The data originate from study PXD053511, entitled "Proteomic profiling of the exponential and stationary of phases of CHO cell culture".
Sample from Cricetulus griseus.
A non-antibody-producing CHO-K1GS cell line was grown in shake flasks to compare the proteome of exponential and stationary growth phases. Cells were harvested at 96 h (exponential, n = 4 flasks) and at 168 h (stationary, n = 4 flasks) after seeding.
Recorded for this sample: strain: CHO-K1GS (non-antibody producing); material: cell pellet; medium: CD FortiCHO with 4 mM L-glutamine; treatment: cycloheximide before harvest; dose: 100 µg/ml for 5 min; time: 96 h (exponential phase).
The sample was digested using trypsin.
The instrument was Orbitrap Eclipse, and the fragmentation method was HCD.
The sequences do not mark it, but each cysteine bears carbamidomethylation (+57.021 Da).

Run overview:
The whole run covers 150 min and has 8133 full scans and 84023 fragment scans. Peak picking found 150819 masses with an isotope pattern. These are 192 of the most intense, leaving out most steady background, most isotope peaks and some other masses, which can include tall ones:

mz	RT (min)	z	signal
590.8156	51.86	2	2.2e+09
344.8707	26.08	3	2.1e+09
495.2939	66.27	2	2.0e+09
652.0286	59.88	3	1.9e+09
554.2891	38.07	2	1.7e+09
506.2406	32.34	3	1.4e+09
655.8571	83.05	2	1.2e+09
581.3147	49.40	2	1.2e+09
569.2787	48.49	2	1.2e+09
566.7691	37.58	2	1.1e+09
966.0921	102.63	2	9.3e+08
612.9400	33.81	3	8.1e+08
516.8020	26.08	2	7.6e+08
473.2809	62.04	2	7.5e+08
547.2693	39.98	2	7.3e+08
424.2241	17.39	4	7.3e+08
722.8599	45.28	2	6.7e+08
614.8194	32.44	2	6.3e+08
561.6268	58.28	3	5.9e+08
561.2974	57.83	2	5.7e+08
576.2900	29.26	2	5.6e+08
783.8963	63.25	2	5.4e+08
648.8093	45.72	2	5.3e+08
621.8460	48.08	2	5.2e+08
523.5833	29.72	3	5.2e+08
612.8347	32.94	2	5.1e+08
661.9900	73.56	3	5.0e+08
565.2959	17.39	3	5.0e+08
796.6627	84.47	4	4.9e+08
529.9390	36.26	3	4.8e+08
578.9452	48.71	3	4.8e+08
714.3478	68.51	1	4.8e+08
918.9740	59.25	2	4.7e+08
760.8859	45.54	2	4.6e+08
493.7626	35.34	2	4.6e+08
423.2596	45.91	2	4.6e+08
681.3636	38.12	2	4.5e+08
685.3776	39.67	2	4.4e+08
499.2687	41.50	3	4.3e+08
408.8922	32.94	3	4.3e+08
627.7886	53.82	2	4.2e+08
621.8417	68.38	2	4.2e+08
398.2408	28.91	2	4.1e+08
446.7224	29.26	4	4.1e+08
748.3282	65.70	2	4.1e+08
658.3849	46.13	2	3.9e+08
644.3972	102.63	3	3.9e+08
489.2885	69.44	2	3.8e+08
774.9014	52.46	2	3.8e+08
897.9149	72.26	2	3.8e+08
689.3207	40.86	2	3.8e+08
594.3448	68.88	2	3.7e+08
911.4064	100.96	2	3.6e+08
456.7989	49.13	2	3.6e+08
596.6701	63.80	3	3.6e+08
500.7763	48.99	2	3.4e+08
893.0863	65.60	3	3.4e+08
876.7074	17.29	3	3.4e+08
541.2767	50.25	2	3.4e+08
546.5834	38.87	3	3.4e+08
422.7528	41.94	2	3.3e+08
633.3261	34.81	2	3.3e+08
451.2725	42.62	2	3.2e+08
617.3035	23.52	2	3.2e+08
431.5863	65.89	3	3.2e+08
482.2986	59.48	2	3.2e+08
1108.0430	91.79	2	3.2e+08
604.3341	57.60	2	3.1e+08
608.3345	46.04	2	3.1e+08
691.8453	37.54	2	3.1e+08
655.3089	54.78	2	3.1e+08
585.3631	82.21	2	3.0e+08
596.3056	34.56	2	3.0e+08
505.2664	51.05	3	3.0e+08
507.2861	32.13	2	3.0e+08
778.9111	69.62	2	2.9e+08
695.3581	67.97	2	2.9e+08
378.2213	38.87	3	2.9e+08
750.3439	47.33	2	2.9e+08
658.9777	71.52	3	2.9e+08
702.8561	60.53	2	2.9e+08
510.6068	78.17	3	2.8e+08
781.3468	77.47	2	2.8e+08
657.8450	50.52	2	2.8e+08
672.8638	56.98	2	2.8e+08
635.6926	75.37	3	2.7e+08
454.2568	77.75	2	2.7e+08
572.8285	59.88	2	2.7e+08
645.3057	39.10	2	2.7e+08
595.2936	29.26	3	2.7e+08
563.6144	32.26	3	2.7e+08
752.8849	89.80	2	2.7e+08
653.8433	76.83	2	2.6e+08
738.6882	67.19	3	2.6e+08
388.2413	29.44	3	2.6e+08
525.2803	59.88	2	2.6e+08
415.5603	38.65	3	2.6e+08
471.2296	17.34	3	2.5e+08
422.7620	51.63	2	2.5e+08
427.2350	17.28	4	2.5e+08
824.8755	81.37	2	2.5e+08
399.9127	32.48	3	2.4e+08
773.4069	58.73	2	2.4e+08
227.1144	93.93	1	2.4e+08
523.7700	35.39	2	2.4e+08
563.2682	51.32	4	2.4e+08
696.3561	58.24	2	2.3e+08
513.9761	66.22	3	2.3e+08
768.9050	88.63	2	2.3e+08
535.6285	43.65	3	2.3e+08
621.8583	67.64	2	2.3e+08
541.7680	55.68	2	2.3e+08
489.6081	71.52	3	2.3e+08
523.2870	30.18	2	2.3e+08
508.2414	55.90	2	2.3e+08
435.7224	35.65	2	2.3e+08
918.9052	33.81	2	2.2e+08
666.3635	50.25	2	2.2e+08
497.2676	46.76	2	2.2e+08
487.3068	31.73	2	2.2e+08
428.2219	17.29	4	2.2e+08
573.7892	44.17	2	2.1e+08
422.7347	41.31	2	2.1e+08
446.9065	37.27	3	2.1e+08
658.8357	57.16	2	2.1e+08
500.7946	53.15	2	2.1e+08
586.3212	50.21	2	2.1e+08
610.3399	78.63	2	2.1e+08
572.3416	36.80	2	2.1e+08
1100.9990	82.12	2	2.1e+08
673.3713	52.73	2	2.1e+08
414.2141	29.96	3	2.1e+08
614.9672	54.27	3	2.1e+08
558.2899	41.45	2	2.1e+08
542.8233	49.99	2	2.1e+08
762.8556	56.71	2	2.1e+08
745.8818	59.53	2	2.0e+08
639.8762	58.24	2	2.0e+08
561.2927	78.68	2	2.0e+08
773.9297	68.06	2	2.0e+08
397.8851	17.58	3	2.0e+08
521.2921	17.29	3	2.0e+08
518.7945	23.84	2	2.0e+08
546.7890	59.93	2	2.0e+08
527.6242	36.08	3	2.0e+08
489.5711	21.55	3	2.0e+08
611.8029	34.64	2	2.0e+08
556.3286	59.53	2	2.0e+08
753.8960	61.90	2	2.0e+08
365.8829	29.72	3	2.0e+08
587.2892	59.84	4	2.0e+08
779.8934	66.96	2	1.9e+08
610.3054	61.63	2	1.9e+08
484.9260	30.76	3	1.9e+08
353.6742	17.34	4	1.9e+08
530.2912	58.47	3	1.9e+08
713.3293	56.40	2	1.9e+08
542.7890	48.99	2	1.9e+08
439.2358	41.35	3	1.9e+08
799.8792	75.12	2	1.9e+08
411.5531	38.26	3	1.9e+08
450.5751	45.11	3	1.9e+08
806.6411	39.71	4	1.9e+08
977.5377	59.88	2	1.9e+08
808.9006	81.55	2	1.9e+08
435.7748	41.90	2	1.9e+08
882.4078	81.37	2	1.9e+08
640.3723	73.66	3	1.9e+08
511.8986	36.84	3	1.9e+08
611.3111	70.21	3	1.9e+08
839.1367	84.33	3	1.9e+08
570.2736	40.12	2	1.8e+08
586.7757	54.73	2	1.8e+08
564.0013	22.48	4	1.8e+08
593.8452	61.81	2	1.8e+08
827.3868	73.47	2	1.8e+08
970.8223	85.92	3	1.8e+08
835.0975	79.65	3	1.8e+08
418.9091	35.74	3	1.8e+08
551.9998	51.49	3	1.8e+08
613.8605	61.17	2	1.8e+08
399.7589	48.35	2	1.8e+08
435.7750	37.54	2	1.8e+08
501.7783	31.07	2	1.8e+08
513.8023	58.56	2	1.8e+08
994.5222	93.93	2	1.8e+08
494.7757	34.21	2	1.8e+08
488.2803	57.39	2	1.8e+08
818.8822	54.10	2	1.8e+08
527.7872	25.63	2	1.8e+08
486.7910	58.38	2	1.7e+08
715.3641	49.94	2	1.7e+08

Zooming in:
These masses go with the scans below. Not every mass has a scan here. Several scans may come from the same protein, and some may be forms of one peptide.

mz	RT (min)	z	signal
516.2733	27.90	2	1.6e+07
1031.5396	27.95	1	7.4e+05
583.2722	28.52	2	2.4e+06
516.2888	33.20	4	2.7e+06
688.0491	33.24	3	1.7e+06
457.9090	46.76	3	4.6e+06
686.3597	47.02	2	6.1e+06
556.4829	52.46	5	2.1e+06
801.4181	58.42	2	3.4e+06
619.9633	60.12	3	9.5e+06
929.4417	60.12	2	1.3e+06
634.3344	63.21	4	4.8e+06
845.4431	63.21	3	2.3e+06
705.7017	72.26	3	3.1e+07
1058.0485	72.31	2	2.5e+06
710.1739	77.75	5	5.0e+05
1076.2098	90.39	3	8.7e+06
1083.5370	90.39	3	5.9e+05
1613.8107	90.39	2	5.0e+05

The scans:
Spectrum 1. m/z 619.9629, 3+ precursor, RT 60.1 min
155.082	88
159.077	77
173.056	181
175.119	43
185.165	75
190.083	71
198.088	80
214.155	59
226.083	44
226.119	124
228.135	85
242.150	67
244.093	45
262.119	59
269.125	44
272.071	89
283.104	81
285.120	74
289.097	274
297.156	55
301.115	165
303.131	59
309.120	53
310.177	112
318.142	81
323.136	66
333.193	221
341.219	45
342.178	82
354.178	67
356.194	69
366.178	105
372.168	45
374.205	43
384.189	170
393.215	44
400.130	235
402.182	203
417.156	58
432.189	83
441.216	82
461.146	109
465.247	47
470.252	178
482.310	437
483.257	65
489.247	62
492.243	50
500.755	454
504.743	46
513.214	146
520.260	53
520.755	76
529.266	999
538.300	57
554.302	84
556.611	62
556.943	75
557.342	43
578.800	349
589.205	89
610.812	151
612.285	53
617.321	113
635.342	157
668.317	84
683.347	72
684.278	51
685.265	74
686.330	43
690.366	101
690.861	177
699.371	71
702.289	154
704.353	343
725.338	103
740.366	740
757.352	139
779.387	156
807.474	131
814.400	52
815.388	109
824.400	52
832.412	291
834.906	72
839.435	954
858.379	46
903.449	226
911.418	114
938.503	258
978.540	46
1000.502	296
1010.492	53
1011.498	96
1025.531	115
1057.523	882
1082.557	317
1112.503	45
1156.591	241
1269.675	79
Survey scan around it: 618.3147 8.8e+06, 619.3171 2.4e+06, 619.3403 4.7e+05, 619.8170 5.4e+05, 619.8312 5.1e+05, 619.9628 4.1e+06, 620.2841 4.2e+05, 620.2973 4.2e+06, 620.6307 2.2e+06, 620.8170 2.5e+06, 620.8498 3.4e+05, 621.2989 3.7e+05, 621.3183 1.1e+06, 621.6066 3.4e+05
Labelled peaks: 155.082 internal-GP, 173.056 b2, 214.155 internal-QL-CO, 226.119 internal-GPA, 242.150 internal-QL, 244.093 internal-DQ, 283.104 b3-H2O, 289.097 internal-QC, 297.156 internal-PAQ, 301.115 b3, 333.193 y2, 341.219 internal-QLV, 354.178 internal-GPAQ, 372.168 internal-SFH, 384.189 internal-PAQS, 402.182 internal-CQL, 417.156 internal-QCQ, 461.146 b4, 470.252 y3, 492.243 y8-NH3++, 500.755 y8++, 520.260 y9-H2O++, 520.755 y9-NH3++, 529.266 y9++, 578.800 y10++, 589.205 b5, 617.321 y4, 635.342 y11++, 668.317 internal-PAQSFH, 684.278 b6-H2O, 685.265 b6-NH3, 690.366 y12-H2O++, 690.861 y12-NH3++, 699.371 y12++, 702.289 b6, 704.353 y5, 779.387 y13++, 814.400 y6-H2O, 815.388 y6-NH3, 832.412 y6, 834.906 y14-NH3++, 858.379 b8, 903.449 y7, 1000.502 y8, 1057.523 y9, 1156.591 y10, 1269.675 y11
Interpretation: GDQCQLVGPAQSFHWK
Match probability: 0.99
Other possibilities: -
From: Plectin (LOC113834516, A0A8C2MMF7)
Apparently also in the isolation window: GTGSVVGELMYK (2+), giving 159.077 b2, 303.131 b4, 310.177 y2, 441.216 y3, 554.302 y4, 683.347 y5, 740.366 y6, 839.435 y7, 938.503 y8, 1025.531 y9, 1082.557 y10

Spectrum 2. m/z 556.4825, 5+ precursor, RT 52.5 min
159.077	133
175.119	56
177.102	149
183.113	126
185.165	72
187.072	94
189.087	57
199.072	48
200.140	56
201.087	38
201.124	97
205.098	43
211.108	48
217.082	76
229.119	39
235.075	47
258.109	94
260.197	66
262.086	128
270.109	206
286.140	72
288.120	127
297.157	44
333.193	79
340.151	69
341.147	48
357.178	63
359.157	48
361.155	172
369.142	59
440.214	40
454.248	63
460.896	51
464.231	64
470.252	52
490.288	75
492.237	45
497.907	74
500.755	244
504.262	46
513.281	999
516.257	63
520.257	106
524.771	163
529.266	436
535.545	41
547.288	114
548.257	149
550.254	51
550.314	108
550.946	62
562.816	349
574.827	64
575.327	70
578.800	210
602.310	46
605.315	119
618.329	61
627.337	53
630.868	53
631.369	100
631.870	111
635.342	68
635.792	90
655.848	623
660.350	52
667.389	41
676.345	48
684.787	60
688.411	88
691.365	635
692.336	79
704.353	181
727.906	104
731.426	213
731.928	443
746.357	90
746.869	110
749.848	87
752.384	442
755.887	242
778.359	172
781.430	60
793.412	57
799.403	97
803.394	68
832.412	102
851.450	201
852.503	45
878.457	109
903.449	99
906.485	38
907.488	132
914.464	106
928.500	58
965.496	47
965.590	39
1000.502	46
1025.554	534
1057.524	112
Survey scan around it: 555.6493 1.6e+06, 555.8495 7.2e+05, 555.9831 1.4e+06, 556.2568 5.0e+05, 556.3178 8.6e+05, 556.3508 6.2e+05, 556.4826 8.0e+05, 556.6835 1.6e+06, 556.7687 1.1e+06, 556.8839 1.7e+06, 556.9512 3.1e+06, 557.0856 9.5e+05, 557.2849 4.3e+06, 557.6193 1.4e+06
Compared with scan 1, the neutral mass is about 920.51 Da heavier. Recurring here: that scan's y6, y7, y8, y8++, y9, y9++, y10++ and y11++.
Labelled peaks: 200.140 a2, 211.108 b2-NH3, 333.193 y2, 340.151 b3-NH3, 357.178 b3, 470.252 y3, 492.237 y8-NH3++, 500.755 y8++, 520.257 y9-H2O++, 529.266 y9++, 547.288 b10++, 578.800 y10++, 602.310 b11-H2O++, 635.342 y11++, 704.353 y5, 746.357 b13-H2O++, 803.394 b14-NH3++, 832.412 y6, 903.449 y7, 1000.502 y8, 1057.524 y9
Interpretation: QVEVTVHKGDQCQLVGPAQSFHWK
Match probability: 0.99
Other possibilities: -
From: Plectin (LOC113834516, A0A8C2MMF7)
Apparently also in the isolation window: ASEAGEVPFNHEILR (3+), giving 159.077 b2, 175.119 y1, 288.120 b3, 359.157 b4, 667.389 y5, 781.430 y6, 928.500 y7, 1025.554 y8

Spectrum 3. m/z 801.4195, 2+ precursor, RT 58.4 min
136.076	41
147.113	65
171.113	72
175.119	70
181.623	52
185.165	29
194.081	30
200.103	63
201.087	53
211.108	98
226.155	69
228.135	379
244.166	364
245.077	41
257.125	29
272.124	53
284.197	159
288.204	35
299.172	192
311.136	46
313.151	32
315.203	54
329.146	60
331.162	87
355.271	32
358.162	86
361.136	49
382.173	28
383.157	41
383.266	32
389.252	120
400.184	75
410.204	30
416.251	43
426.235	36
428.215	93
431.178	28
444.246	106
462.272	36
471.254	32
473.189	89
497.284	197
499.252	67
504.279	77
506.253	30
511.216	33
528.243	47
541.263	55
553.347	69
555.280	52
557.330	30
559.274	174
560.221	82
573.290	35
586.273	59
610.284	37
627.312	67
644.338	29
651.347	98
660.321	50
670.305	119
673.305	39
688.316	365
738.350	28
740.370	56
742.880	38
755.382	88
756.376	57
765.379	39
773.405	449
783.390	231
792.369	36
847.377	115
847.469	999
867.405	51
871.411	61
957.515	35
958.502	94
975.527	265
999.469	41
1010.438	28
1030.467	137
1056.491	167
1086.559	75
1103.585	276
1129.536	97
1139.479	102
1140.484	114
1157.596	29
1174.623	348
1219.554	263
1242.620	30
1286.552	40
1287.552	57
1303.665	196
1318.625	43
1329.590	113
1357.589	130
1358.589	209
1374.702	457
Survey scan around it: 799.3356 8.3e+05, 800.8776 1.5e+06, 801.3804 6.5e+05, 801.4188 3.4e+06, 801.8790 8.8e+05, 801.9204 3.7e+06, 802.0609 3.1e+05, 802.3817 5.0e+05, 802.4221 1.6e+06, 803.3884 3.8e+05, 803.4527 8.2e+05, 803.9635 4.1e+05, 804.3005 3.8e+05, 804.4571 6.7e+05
Labelled peaks: 175.119 y1, 200.103 internal-QA, 201.087 internal-AE, 211.108 b2-NH3, 228.135 b2, 257.125 internal-QQ, 272.124 internal-AEA, 288.204 y2, 299.172 b3, 311.136 internal-QAE-H2O, 329.146 internal-QAE, 389.252 y3, 400.184 internal-QAEA, 410.204 b4-H2O, 428.215 b4, 471.254 a5, 499.252 b5, 504.279 y4, 610.284 b6-NH3, 627.312 b6, 651.347 y5, 738.350 b7-NH3, 742.880 y13-H2O++, 847.469 y7, 957.515 y8-H2O, 958.502 y8-NH3, 975.527 y8, 1086.559 y9-NH3, 1103.585 y9, 1157.596 y10-NH3, 1174.623 y10, 1303.665 y11, 1374.702 y12
Interpretation: VQAEAQQPVFDTLR
Match probability: 0.99
Other possibilities: -
From: Plectin (LOC113834516, A0A8C2MMF7)
Apparently also in the isolation window: VALVYGQMNEPPGAR (2+), giving 171.113 b2, 284.197 b3, 383.266 b4, 497.284 y5, 740.370 y7, 871.411 y8, 999.469 y9, 1056.491 y10, 1219.554 y11, 1318.625 y12

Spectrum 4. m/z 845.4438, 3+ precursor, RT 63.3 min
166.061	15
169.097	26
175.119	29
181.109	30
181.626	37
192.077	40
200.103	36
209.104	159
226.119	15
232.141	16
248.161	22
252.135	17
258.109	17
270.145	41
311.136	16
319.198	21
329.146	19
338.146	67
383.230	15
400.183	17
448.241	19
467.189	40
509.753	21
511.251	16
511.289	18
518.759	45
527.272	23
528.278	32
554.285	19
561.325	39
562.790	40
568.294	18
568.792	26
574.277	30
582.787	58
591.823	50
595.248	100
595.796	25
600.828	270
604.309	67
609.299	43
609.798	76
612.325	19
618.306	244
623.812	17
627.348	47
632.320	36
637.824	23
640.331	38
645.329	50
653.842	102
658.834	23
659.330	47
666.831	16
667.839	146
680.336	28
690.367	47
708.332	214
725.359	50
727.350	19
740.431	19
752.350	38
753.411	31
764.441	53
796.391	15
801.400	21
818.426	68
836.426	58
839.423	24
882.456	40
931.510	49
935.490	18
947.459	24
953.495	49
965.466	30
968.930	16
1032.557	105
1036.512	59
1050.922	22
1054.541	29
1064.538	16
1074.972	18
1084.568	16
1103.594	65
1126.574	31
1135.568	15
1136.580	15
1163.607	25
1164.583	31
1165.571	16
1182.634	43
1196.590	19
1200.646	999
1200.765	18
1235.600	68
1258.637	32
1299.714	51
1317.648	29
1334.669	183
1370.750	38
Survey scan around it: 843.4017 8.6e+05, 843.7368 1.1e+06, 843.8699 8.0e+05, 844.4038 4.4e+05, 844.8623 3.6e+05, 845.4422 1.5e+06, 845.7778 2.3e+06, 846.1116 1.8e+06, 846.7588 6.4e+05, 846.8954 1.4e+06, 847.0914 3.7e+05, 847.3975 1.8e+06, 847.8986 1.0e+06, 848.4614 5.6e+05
Labelled peaks: 169.097 internal-PA, 181.109 a2, 200.103 internal-AQ, 209.104 b2, 248.161 y2, 252.135 internal-PAT-H2O, 258.109 internal-EQ, 270.145 internal-PAT, 311.136 internal-EAQ-H2O, 319.198 y3, 329.146 internal-EAQ, 338.146 b3, 383.230 internal-PATL, 400.183 internal-EAQA, 448.241 y4, 467.189 b4, 509.753 b9-H2O++, 511.289 internal-PATLQ, 518.759 b9++, 561.325 y5, 574.277 b10-NH3++, 582.787 b10++, 591.823 y11-H2O++, 595.248 b5, 600.828 y11++, 609.299 b11-H2O++, 609.798 b11-NH3++, 618.306 b11++, 640.331 internal-PATLQE, 658.834 b12-H2O++, 659.330 b12-NH3++, 667.839 b12++, 680.336 a6, 690.367 y6, 708.332 b6, 801.400 y7-NH3, 818.426 y7, 836.426 b7, 931.510 y8, 947.459 b8-H2O, 965.466 b8, 1032.557 y9, 1036.512 b9, 1103.594 y10, 1135.568 b21-NH3++, 1163.607 y21++, 1182.634 y11-H2O, 1200.646 y11, 1235.600 b11, 1299.714 y12, 1317.648 b12-NH3, 1334.669 b12, 1370.750 y13
Interpretation: AHEEQLKEAQAVPATLQELEATK
Match probability: 0.99
Other possibilities: -
From: Plectin (LOC113834516, A0A8C2MMF7)

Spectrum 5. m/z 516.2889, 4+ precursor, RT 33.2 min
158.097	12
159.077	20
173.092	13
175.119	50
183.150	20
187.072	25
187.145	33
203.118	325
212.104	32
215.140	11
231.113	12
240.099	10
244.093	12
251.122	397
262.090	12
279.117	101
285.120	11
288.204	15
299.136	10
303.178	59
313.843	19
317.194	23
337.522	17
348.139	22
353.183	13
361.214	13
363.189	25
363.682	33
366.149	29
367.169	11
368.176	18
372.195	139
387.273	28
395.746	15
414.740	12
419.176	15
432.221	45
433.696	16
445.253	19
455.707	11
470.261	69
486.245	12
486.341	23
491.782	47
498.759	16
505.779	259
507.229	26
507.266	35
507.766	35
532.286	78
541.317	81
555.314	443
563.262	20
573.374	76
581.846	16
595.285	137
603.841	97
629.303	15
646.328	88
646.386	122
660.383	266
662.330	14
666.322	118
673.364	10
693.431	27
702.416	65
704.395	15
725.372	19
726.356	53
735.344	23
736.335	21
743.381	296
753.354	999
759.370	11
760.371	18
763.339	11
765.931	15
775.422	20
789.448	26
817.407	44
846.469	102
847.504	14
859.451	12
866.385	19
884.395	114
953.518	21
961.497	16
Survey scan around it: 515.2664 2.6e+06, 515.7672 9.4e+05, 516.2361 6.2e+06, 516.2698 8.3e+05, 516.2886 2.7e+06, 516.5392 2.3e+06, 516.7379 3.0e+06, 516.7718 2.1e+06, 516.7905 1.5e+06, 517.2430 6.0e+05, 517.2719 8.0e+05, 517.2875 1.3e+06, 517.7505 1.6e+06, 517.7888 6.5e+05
Labelled peaks: 175.119 y1, 299.136 internal-PNS, 313.843 b7+++, 317.194 y3, 337.522 b8+++, 363.189 y7-H2O++, 363.682 y7-NH3++, 372.195 y7++, 445.253 y4, 470.261 b7++, 505.779 b8++, 532.286 y5, 555.314 b9++, 603.841 b10++, 629.303 y6-NH3, 646.328 y6, 660.383 b11++, 725.372 y7-H2O, 726.356 y7-NH3, 743.381 y7, 765.931 b13++, 953.518 y9
Interpretation: RRQEQIQAVPIPNSQAAR
Match probability: 0.99
Other possibilities: -
From: Plectin (LOC113834516, A0A8C2MMF7)
Apparently also in the isolation window: FMSAYEQR (2+), giving 279.117 b2, 303.178 y2, 366.149 b3, 432.221 y3, 595.285 y4, 666.322 y5, 753.354 y6, 884.395 y7

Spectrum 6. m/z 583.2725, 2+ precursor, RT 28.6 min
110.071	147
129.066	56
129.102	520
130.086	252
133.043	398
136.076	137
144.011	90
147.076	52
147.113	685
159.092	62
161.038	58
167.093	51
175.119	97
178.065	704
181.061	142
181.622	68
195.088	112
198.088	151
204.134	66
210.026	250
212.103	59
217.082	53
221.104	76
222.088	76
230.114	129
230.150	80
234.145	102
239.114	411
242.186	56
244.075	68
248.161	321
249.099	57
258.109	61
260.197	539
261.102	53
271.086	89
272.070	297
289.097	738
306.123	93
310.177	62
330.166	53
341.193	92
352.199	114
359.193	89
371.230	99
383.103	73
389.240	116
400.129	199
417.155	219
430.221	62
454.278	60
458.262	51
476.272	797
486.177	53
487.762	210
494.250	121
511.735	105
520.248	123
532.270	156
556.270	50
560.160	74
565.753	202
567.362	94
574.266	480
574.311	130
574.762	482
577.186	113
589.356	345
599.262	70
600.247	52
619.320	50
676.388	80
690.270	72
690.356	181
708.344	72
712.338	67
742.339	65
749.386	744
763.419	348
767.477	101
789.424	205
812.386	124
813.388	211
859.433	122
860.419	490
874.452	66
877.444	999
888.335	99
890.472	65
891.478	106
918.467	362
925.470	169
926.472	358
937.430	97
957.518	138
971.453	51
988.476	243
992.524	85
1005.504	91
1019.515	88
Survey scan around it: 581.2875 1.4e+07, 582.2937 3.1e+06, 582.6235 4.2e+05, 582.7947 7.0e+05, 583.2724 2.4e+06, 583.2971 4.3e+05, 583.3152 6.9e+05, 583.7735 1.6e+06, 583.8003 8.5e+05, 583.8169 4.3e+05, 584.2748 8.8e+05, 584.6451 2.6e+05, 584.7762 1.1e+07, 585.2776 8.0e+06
Labelled peaks: 129.102 y1-H2O, 130.086 y1-NH3, 133.043 a1, 147.113 y1, 217.082 internal-SE, 242.186 y2-H2O, 260.197 y2, 261.102 a2, 271.086 b2-H2O, 272.070 b2-NH3, 289.097 b2, 330.166 internal-ISE, 371.230 y3-H2O, 389.240 y3, 400.129 b3-NH3, 417.155 b3, 430.221 y7-H2O++, 458.262 y4-H2O, 476.272 y4, 494.250 y8-H2O++, 560.160 b4-NH3, 574.266 parent-H2O++, 574.762 parent-NH3++, 577.186 b4, 589.356 y5, 690.270 b5, 749.386 y6, 859.433 y7-H2O, 860.419 y7-NH3, 877.444 y7, 888.335 b7-H2O, 988.476 y8-NH3, 1005.504 y8
Interpretation: CQQCISELK
Match probability: 0.99
Other possibilities: -
From: Plectin (LOC113834516, A0A8C2MMF7)

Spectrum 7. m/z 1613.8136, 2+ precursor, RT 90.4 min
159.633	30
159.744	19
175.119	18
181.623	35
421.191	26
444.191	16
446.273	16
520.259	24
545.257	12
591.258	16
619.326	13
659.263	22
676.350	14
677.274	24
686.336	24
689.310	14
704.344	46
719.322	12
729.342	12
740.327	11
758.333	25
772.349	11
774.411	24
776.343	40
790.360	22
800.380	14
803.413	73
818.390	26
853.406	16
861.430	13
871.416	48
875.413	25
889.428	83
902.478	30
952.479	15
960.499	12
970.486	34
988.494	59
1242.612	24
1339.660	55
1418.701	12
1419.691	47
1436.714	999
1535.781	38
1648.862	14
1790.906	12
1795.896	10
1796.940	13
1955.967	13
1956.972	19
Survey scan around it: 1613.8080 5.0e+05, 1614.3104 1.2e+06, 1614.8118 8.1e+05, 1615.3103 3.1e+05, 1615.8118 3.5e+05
Labelled peaks: 175.119 y1, 421.191 internal-CFL, 444.191 internal-PSVC, 446.273 y4, 520.259 internal-VCFL, 591.258 internal-PSVCF, 704.344 internal-PSVCFL, 729.342 b8-H2O, 774.411 y7, 800.380 b9-H2O, 818.390 b9, 861.430 a10, 871.416 b10-H2O, 889.428 b10, 960.499 a11, 970.486 b11-H2O, 988.494 b11, 1242.612 y11, 1339.660 y12, 1418.701 y13-H2O, 1419.691 y13-NH3, 1436.714 y13, 1535.781 y14, 1648.862 y15, 1790.906 b18, 1955.967 y17, 1956.972 y17 isotope
Interpretation: VLSGSSSEAAVPSVCFLVPPPNQEAQEAVTR
Match probability: 0.90
Other possibilities: -
From: Plectin (LOC113834516, A0A8C2MMF7)

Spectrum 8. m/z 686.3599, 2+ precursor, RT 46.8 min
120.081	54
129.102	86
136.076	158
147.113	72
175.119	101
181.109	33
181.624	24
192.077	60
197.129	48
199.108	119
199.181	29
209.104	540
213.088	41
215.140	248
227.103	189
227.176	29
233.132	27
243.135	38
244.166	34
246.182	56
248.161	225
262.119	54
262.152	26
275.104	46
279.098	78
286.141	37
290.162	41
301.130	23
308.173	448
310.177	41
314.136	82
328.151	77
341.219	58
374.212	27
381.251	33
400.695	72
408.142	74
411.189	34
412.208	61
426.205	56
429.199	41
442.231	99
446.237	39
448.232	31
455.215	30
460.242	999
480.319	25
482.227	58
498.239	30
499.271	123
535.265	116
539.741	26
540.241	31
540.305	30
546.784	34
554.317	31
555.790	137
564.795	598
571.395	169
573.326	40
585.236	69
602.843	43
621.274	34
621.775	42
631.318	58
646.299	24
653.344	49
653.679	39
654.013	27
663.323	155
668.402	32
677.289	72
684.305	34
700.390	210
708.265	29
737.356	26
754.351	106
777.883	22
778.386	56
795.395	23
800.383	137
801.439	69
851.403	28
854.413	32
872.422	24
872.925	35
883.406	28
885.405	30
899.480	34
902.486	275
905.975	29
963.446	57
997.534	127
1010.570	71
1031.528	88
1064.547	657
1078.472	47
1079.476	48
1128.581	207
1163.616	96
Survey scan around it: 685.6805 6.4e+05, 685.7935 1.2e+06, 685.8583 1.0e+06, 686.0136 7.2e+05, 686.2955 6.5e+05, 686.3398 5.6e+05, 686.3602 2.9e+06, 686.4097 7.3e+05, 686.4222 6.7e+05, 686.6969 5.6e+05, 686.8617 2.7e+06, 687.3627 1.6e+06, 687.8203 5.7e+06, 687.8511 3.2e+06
Labelled peaks: 129.102 y1-H2O, 136.076 immonium Y, 147.113 y1, 181.109 a2, 209.104 b2, 290.162 b3-H2O, 308.173 b3, 310.177 y2, 381.251 internal-PLVA, 480.319 internal-PLVAV, 585.236 y4, 684.305 y5, 854.413 y7, 1064.547 y9, 1163.616 y10
Interpretation: AHVPLVAVCDYK
Match probability: 0.99
Other possibilities: -
From: Plectin (LOC113834516, A0A8C2MMF7)
Apparently also in the isolation window: EIPETTPVEEVK (2+), giving 243.135 b2, 246.182 y2, 700.390 y6, 801.439 y7, 902.486 y8, 1031.528 y9, 1128.581 y10

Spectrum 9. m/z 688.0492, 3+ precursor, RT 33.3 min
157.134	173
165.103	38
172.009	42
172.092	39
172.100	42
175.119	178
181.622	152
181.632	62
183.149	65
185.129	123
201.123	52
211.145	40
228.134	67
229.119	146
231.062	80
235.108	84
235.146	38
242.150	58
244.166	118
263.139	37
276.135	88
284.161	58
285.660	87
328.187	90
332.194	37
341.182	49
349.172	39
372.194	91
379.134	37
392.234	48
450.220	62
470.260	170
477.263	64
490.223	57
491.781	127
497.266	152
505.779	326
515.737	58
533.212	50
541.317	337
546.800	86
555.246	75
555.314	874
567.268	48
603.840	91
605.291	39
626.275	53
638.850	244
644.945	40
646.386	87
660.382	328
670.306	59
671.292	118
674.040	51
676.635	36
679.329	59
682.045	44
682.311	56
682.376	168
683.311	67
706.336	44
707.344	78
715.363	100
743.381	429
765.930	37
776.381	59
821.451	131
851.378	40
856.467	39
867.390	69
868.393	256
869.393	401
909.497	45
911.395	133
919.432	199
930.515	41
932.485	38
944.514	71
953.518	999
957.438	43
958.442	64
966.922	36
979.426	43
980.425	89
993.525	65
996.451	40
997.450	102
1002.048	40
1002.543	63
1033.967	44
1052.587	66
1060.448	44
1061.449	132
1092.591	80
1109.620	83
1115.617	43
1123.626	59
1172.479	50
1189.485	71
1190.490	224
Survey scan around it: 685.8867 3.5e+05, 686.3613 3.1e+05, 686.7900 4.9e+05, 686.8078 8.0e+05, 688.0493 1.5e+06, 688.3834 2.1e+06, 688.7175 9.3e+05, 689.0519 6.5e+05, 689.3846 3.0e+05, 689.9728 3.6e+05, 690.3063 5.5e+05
Same neutral mass as scan 5, in a different charge state and at about the same time. The peaks in common include scan 5's b9++, b10++, b11++, b13++, y1, y7, y7++ and y9.
Labelled peaks: 175.119 y1, 183.149 internal-PI-CO, 211.145 internal-PI, 242.150 internal-QI, 285.660 b4++, 372.194 y7++, 470.260 b7++, 477.263 y9++, 497.266 b8-NH3++, 505.779 b8++, 546.800 b9-NH3++, 555.314 b9++, 603.840 b10++, 660.382 b11++, 682.045 parent-H2O+++, 682.376 parent-NH3+++, 743.381 y7, 765.930 b13++, 856.467 y8, 944.514 b17++, 953.518 y9, 993.525 b8-NH3, 1052.587 y10, 1092.591 b9-NH3, 1109.620 b9, 1123.626 y11
Interpretation: RRQEQIQAVPIPNSQAAR
Match probability: 0.90
Other possibilities: -
From: Plectin (LOC113834516, A0A8C2MMF7)
Apparently also in the isolation window: DDFQGQTMTSDK (2+), giving 231.062 b2, 349.172 y3, 450.220 y4, 682.311 y6, 867.390 y8

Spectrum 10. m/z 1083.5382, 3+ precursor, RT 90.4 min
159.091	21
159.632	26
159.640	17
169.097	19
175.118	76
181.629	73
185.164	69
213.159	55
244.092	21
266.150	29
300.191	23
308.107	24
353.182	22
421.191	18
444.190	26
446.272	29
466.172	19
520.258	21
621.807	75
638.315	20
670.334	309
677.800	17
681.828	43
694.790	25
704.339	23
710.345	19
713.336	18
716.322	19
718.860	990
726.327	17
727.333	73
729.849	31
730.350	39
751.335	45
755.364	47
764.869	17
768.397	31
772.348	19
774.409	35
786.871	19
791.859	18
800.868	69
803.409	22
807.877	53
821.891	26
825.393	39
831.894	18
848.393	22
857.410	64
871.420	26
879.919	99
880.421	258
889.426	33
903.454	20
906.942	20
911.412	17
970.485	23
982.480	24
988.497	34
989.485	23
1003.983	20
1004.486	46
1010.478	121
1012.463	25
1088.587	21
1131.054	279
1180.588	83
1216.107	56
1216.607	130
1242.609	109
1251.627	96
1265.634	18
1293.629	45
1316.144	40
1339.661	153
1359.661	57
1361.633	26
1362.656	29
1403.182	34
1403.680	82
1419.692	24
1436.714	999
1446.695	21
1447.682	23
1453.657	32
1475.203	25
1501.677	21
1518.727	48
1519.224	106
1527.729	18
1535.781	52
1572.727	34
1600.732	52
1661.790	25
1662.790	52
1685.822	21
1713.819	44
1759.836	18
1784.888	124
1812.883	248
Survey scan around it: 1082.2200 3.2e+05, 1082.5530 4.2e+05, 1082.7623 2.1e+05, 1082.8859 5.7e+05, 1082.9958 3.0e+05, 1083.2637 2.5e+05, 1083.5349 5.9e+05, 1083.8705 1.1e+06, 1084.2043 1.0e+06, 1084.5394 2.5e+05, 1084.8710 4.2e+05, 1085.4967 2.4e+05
Labelled peaks: none
Interpretation: no reliable match

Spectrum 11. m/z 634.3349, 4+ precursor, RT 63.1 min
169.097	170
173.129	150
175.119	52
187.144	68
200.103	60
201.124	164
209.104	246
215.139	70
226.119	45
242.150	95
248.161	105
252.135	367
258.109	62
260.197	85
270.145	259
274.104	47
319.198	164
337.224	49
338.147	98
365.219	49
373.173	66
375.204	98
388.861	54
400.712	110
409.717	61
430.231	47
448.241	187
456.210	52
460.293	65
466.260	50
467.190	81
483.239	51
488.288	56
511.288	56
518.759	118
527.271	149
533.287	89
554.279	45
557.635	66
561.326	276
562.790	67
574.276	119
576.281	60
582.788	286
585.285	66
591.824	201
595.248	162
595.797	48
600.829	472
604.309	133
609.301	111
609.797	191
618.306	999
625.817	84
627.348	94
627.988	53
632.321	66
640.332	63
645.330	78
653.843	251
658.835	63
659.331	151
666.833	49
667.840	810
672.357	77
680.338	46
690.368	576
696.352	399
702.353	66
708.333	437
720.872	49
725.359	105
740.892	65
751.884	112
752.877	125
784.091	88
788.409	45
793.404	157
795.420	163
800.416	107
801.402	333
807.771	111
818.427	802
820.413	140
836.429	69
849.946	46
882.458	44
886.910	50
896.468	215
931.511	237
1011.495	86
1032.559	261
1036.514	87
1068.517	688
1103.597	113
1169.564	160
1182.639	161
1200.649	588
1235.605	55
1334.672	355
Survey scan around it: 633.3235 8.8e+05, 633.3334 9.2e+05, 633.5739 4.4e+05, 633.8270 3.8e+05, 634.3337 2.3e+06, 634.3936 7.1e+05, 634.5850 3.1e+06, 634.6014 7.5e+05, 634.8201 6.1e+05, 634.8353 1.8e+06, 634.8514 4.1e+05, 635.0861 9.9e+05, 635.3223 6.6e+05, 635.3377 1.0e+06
Same neutral mass as scan 4, in a different charge state and at about the same time. The peaks in common include scan 4's y5, y6, y7, y8, y9, y10, y11 and y11++.
Labelled peaks: 169.097 internal-PA, 187.144 internal-TL-CO, 200.103 internal-AQ, 209.104 b2, 215.139 internal-TL, 242.150 internal-QL, 248.161 y2, 252.135 internal-PAT-H2O, 258.109 internal-EQ, 270.145 internal-PAT, 319.198 y3, 338.147 b3, 388.861 b10+++, 400.712 y7-H2O++, 409.717 y7++, 430.231 y4-H2O, 448.241 y4, 466.260 y8++, 467.190 b4, 483.239 b8++, 511.288 internal-PATLQ, 518.759 b9++, 561.326 y5, 574.276 b10-NH3++, 582.788 b10++, 591.824 y11-H2O++, 595.248 b5, 600.829 y11++, 609.301 b11-H2O++, 609.797 b11-NH3++, 618.306 b11++, 640.332 internal-PATLQE, 658.835 b12-H2O++, 659.331 b12-NH3++, 667.840 b12++, 672.357 y6-H2O, 680.338 a6, 690.368 y6, 708.333 b6, 751.884 b14++, 793.404 b15-H2O++, 800.416 y7-H2O, 801.402 y7-NH3, 818.427 y7, 836.429 b7, 849.946 y16++, 931.511 y8, 1032.559 y9, 1036.514 b9, 1103.597 y10, 1182.639 y11-H2O, 1200.649 y11, 1235.605 b11, 1334.672 b12
Interpretation: AHEEQLKEAQAVPATLQELEATK
Match probability: 0.99
Other possibilities: -
From: Plectin (LOC113834516, A0A8C2MMF7)
Apparently also in the isolation window: VTGDTVYNMLR (2+), giving 175.119 y1, 201.124 b2, 373.173 b4, 533.287 y4, 696.352 y5, 795.420 y6, 896.468 y7, 1011.495 y8, 1068.517 y9, 1169.564 y10

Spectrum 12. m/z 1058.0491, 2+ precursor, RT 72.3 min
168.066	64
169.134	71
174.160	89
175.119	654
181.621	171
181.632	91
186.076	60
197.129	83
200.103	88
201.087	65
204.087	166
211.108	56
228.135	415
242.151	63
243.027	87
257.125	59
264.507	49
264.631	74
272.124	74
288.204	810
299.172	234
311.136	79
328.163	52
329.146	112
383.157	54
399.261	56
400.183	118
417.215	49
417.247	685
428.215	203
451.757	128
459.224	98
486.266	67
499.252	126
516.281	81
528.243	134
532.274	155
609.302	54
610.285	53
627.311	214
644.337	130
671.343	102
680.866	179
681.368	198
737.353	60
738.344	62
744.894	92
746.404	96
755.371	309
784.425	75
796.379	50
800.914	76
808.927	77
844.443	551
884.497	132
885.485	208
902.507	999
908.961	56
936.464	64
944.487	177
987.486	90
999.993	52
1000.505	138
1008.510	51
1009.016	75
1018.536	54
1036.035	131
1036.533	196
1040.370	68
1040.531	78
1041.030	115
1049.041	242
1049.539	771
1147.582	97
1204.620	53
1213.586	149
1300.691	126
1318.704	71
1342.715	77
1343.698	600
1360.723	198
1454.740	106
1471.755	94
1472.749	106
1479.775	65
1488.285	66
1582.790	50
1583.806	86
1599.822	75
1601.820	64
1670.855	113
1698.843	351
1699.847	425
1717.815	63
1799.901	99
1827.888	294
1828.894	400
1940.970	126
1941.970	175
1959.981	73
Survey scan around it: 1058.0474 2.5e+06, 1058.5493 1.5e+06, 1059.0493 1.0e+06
Relative to scan 3, this peptide measures about 513.26 Da heavier. Recurring here: scan 3's b2, b3, b4, b5, b6, y1 and y2. Shifted by that mass: that scan's y3 to 902.507 (y7 here), y7 to 1360.723 (y11 here).
Labelled peaks: 169.134 internal-PV-CO, 175.119 y1, 197.129 internal-PV, 200.103 internal-QA, 201.087 internal-AE, 211.108 b2-NH3, 228.135 b2, 257.125 internal-QQ, 272.124 internal-AEA, 288.204 y2, 299.172 b3, 311.136 internal-QAE-H2O, 328.163 internal-AQQ, 329.146 internal-QAE, 400.183 internal-QAEA, 417.247 y3, 428.215 b4, 459.224 internal-PVFD, 486.266 internal-DTLR, 499.252 b5, 532.274 y4, 609.302 b6-H2O, 610.285 b6-NH3, 627.311 b6, 671.343 y5-NH3, 680.866 y11++, 681.368 y11++ isotope, 737.353 b7-H2O, 738.344 b7-NH3, 744.894 y12++, 755.371 b7, 784.425 y6-NH3, 808.927 y13++, 844.443 y14++, 884.497 y7-H2O, 885.485 y7-NH3, 902.507 y7, 908.961 y15++, 944.487 y16++, 999.993 y17-NH3++, 1000.505 y8-NH3, 1008.510 y17++, 1009.016 y17++ isotope, 1049.041 parent-H2O++, 1049.539 parent-NH3++, 1147.582 y9-NH3, 1213.586 b11, 1342.715 y11-H2O, 1343.698 y11-NH3, 1360.723 y11, 1471.755 y12-NH3, 1472.749 y12-NH3 isotope, 1599.822 y13-NH3, 1670.855 y14-NH3, 1698.843 b15, 1699.847 b15 isotope, 1799.901 y15-NH3, 1827.888 b16, 1828.894 b16 isotope, 1940.970 b17, 1941.970 b17 isotope
Interpretation: VQAEAQQPVFDTLRDELR
Match probability: 0.99
Other possibilities: -
From: Plectin (LOC113834516, A0A8C2MMF7)

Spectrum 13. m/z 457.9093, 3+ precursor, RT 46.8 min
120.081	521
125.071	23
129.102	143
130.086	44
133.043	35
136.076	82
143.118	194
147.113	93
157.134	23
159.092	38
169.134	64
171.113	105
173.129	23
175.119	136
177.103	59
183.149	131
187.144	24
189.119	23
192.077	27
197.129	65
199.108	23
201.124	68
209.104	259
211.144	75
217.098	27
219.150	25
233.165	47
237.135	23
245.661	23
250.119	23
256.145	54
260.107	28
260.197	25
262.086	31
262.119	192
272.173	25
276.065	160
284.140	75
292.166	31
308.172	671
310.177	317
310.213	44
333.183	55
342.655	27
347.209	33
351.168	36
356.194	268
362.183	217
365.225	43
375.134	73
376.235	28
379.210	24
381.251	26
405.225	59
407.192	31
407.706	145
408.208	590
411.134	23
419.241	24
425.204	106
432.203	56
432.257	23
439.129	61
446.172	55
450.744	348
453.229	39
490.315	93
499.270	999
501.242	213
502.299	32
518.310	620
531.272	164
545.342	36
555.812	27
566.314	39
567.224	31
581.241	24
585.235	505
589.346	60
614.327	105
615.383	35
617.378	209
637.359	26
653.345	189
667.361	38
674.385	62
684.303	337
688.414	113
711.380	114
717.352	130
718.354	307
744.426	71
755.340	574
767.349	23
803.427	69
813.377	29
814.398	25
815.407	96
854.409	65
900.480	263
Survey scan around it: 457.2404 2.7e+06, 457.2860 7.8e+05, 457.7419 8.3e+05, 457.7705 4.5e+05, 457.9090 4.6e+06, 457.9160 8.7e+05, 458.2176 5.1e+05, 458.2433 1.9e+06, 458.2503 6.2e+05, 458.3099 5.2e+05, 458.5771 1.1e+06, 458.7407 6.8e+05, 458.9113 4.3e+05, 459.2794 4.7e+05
Same neutral mass as scan 8, at another charge and at about the same time. Shared peaks include that scan's b2, b3, y1, y2, y4, y5 and y7.
Labelled peaks: 129.102 y1-H2O, 130.086 y1-NH3, 133.043 immonium C(cam), 136.076 immonium Y, 147.113 y1, 209.104 b2, 292.166 y2-H2O, 308.172 b3, 310.177 y2, 310.213 internal-VPL, 342.655 y5++, 375.134 internal-VCD, 381.251 internal-PLVA, 405.225 b4, 407.192 y3-H2O, 425.204 y3, 439.129 internal-CDY, 446.172 internal-AVCD, 490.315 a5, 518.310 b5, 567.224 y4-H2O, 585.235 y4, 617.378 b6, 684.303 y5, 688.414 b7, 755.340 y6, 854.409 y7
Interpretation: AHVPLVAVCDYK
Match probability: 0.99
Other possibilities: -
From: Plectin (LOC113834516, A0A8C2MMF7)
Apparently also in the isolation window: TCSLFMR (2+), giving 175.119 y1, 262.086 b2, 453.229 y3, 566.314 y4, 653.345 y5, 813.377 y6

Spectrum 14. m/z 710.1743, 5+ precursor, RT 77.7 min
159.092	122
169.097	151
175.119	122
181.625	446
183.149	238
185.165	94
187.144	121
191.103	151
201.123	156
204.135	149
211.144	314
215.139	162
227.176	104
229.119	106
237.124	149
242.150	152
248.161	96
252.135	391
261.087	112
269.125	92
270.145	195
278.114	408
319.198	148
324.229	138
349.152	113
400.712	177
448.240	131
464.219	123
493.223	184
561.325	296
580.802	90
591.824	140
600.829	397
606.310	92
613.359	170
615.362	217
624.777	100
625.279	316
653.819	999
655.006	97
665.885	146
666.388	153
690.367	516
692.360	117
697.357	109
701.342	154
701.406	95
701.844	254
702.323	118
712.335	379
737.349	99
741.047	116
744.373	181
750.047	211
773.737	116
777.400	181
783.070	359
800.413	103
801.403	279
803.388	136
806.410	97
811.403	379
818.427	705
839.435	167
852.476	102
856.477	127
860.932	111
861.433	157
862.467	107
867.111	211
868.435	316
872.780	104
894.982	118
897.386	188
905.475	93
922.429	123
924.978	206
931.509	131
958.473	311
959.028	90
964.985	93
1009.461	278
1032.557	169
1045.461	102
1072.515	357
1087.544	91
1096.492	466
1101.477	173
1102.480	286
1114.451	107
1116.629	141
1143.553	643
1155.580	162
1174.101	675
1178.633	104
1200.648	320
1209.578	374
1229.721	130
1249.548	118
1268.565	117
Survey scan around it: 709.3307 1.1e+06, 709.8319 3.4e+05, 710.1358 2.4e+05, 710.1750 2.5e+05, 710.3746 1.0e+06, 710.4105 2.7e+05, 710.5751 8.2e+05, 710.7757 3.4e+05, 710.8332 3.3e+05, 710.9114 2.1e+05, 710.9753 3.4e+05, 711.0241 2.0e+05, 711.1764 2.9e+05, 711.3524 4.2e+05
Compared with scan 11, this peptide measures about 1012.52 Da heavier. Shared peaks include that scan's y4, y5, y6, y7, y8, y9, y11 and y11++. Moved by the same mass, divided by the ion's charge: scan 11's b12++ to 1174.101 (b22++ here).
Labelled peaks: 248.161 y2, 252.135 internal-PAT-H2O, 269.125 b3-H2O, 270.145 internal-PAT, 319.198 y3, 400.712 y7-H2O++, 448.240 y4, 561.325 y5, 591.824 y11-H2O++, 600.829 y11++, 690.367 y6, 750.047 b21+++, 783.070 b22+++, 800.413 y7-H2O, 801.403 y7-NH3, 818.427 y7, 860.932 b16++, 861.433 b16++ isotope, 872.780 b25+++, 924.978 b17++, 931.509 y8, 1032.557 y9, 1174.101 b22++, 1200.648 y11
Interpretation: GTQGAEEVLKAHEEQLKEAQAVPATLQELEATK
Match probability: 0.90
Other possibilities: -
From: Plectin (LOC113834516, A0A8C2MMF7)

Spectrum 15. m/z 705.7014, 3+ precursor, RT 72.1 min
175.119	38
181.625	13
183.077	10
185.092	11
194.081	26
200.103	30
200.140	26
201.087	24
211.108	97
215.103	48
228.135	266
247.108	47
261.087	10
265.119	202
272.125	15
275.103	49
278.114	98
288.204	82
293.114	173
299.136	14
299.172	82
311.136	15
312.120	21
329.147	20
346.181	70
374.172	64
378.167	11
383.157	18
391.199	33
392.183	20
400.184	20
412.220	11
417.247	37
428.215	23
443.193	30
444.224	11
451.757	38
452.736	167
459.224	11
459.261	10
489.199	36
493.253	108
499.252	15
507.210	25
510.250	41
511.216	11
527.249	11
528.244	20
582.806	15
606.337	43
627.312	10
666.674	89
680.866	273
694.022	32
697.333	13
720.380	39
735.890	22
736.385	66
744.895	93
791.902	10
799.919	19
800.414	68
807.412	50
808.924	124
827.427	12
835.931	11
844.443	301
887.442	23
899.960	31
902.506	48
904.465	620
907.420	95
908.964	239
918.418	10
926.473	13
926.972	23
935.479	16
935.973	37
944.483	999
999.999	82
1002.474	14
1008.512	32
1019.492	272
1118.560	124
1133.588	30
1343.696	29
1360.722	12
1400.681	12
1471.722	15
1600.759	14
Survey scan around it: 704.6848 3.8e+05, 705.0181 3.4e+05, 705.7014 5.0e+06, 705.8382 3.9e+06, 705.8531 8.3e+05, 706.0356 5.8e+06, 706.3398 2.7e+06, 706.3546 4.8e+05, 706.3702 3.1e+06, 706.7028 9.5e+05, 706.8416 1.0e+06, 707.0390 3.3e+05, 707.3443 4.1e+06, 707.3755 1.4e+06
The same neutral mass as scan 12, in a different charge state and at about the same time. Shared peaks include scan 12's y11, y11++, y12++, y13++, y14++, y15++, y16++ and y17++.
Labelled peaks: 175.119 y1, 183.077 internal-AE-H2O, 200.103 internal-QA, 200.140 a2, 201.087 internal-AE, 211.108 b2-NH3, 228.135 b2, 272.125 internal-AEA, 288.204 y2, 299.172 b3, 311.136 internal-QAE-H2O, 329.147 internal-QAE, 400.184 internal-QAEA, 417.247 y3, 428.215 b4, 451.757 y7++, 459.224 internal-PVFD, 499.252 b5, 582.806 y9++, 627.312 b6, 680.866 y11++, 735.890 y12-H2O++, 736.385 y12-NH3++, 744.895 y12++, 799.919 y13-H2O++, 800.414 y13-NH3++, 808.924 y13++, 835.931 y14-NH3++, 844.443 y14++, 899.960 y15-H2O++, 902.506 y7, 908.964 y15++, 935.479 y16-H2O++, 935.973 y16-NH3++, 944.483 y16++, 999.999 y17-NH3++, 1008.512 y17++, 1343.696 y11-NH3, 1360.722 y11
Interpretation: VQAEAQQPVFDTLRDELR
Match probability: 0.99
Other possibilities: -
From: Plectin (LOC113834516, A0A8C2MMF7)

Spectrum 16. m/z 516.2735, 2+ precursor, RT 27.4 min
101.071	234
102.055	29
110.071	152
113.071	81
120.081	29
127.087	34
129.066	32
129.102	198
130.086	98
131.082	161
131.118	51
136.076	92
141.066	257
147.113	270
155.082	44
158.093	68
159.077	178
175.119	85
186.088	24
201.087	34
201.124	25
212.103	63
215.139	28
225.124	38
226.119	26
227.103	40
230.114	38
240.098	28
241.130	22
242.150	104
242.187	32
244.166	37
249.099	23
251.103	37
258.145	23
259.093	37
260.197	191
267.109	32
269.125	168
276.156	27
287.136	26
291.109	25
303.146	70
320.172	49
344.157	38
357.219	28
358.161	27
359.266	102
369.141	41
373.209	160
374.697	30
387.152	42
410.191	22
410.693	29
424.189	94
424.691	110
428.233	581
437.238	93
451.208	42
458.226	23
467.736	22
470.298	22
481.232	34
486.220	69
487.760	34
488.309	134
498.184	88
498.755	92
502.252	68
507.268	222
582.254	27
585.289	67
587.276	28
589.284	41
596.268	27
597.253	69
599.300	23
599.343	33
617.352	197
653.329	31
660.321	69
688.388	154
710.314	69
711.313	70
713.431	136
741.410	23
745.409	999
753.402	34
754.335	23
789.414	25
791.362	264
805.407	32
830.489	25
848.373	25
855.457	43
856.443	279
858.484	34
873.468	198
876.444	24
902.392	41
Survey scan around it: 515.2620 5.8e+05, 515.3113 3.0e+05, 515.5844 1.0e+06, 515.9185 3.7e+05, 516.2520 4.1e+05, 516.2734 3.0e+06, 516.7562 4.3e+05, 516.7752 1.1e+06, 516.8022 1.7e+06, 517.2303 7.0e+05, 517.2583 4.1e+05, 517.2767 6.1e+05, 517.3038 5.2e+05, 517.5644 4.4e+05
Labelled peaks: 101.071 immonium Q, 102.055 immonium E, 129.066 internal-GA, 129.102 y1-H2O, 130.086 y1-NH3, 131.082 a2, 141.066 b2-H2O, 147.113 y1, 158.093 internal-QG-CO, 159.077 b2, 186.088 internal-QG, 201.087 internal-AE, 212.103 internal-TQ-H2O, 230.114 internal-TQ, 242.187 y2-H2O, 259.093 internal-EE, 260.197 y2, 269.125 b3-H2O, 287.136 b3, 344.157 b4, 358.161 internal-EEV, 359.266 y3, 373.209 y7++, 387.152 internal-GAEE, 428.233 y8-H2O++, 437.238 y8++, 470.298 y4-H2O, 487.760 y9++, 488.309 y4, 507.268 parent-H2O++, 599.343 y5-H2O, 617.352 y5, 688.388 y6, 745.409 y7, 754.335 b8-H2O, 855.457 y8-H2O, 856.443 y8-NH3, 873.468 y8
Interpretation: GTQGAEEVLK
Match probability: 0.99
Other possibilities: -
From: Plectin (LOC113834516, A0A8C2MMF7)
Apparently also in the isolation window: LQMASPEEK (2+), giving 242.150 b2, 276.156 y2, 502.252 y4, 589.284 y5, 660.321 y6, 791.362 y7

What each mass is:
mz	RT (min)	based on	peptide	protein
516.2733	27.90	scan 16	GTQGAEEVLK	Plectin (A0A8C2MMF7)
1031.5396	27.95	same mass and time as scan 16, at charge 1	GTQGAEEVLK	Plectin (A0A8C2MMF7)
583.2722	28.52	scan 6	CQQCISELK	Plectin (A0A8C2MMF7)
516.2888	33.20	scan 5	RRQEQIQAVPIPNSQAAR	Plectin (A0A8C2MMF7)
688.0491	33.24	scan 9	RRQEQIQAVPIPNSQAAR	Plectin (A0A8C2MMF7)
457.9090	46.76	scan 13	AHVPLVAVCDYK	Plectin (A0A8C2MMF7)
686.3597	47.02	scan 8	AHVPLVAVCDYK	Plectin (A0A8C2MMF7)
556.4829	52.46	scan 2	QVEVTVHKGDQCQLVGPAQSFHWK	Plectin (A0A8C2MMF7)
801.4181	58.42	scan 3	VQAEAQQPVFDTLR	Plectin (A0A8C2MMF7)
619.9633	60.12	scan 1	GDQCQLVGPAQSFHWK	Plectin (A0A8C2MMF7)
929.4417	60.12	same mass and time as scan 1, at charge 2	GDQCQLVGPAQSFHWK	Plectin (A0A8C2MMF7)
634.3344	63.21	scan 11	AHEEQLKEAQAVPATLQELEATK	Plectin (A0A8C2MMF7)
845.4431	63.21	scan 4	AHEEQLKEAQAVPATLQELEATK	Plectin (A0A8C2MMF7)
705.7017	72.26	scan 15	VQAEAQQPVFDTLRDELR	Plectin (A0A8C2MMF7)
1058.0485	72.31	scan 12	VQAEAQQPVFDTLRDELR	Plectin (A0A8C2MMF7)
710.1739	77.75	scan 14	GTQGAEEVLKAHEEQLKEAQAVPATLQELEATK	Plectin (A0A8C2MMF7)
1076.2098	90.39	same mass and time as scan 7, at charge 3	VLSGSSSEAAVPSVCFLVPPPNQEAQEAVTR	Plectin (A0A8C2MMF7)
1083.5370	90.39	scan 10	unlabelled	-
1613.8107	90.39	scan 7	VLSGSSSEAAVPSVCFLVPPPNQEAQEAVTR	Plectin (A0A8C2MMF7)

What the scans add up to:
- Scans 1, 2, 3, 4, 5, 6, 7, 8, 9, 11, 12, 13, 14, 15 and 16: 11 peptides of Plectin (LOC113834516, A0A8C2MMF7). These scans cover residues 950-1016, 1127-1135, 1242-1274, 1282-1299 and 1373-1390 of its 4692 residues.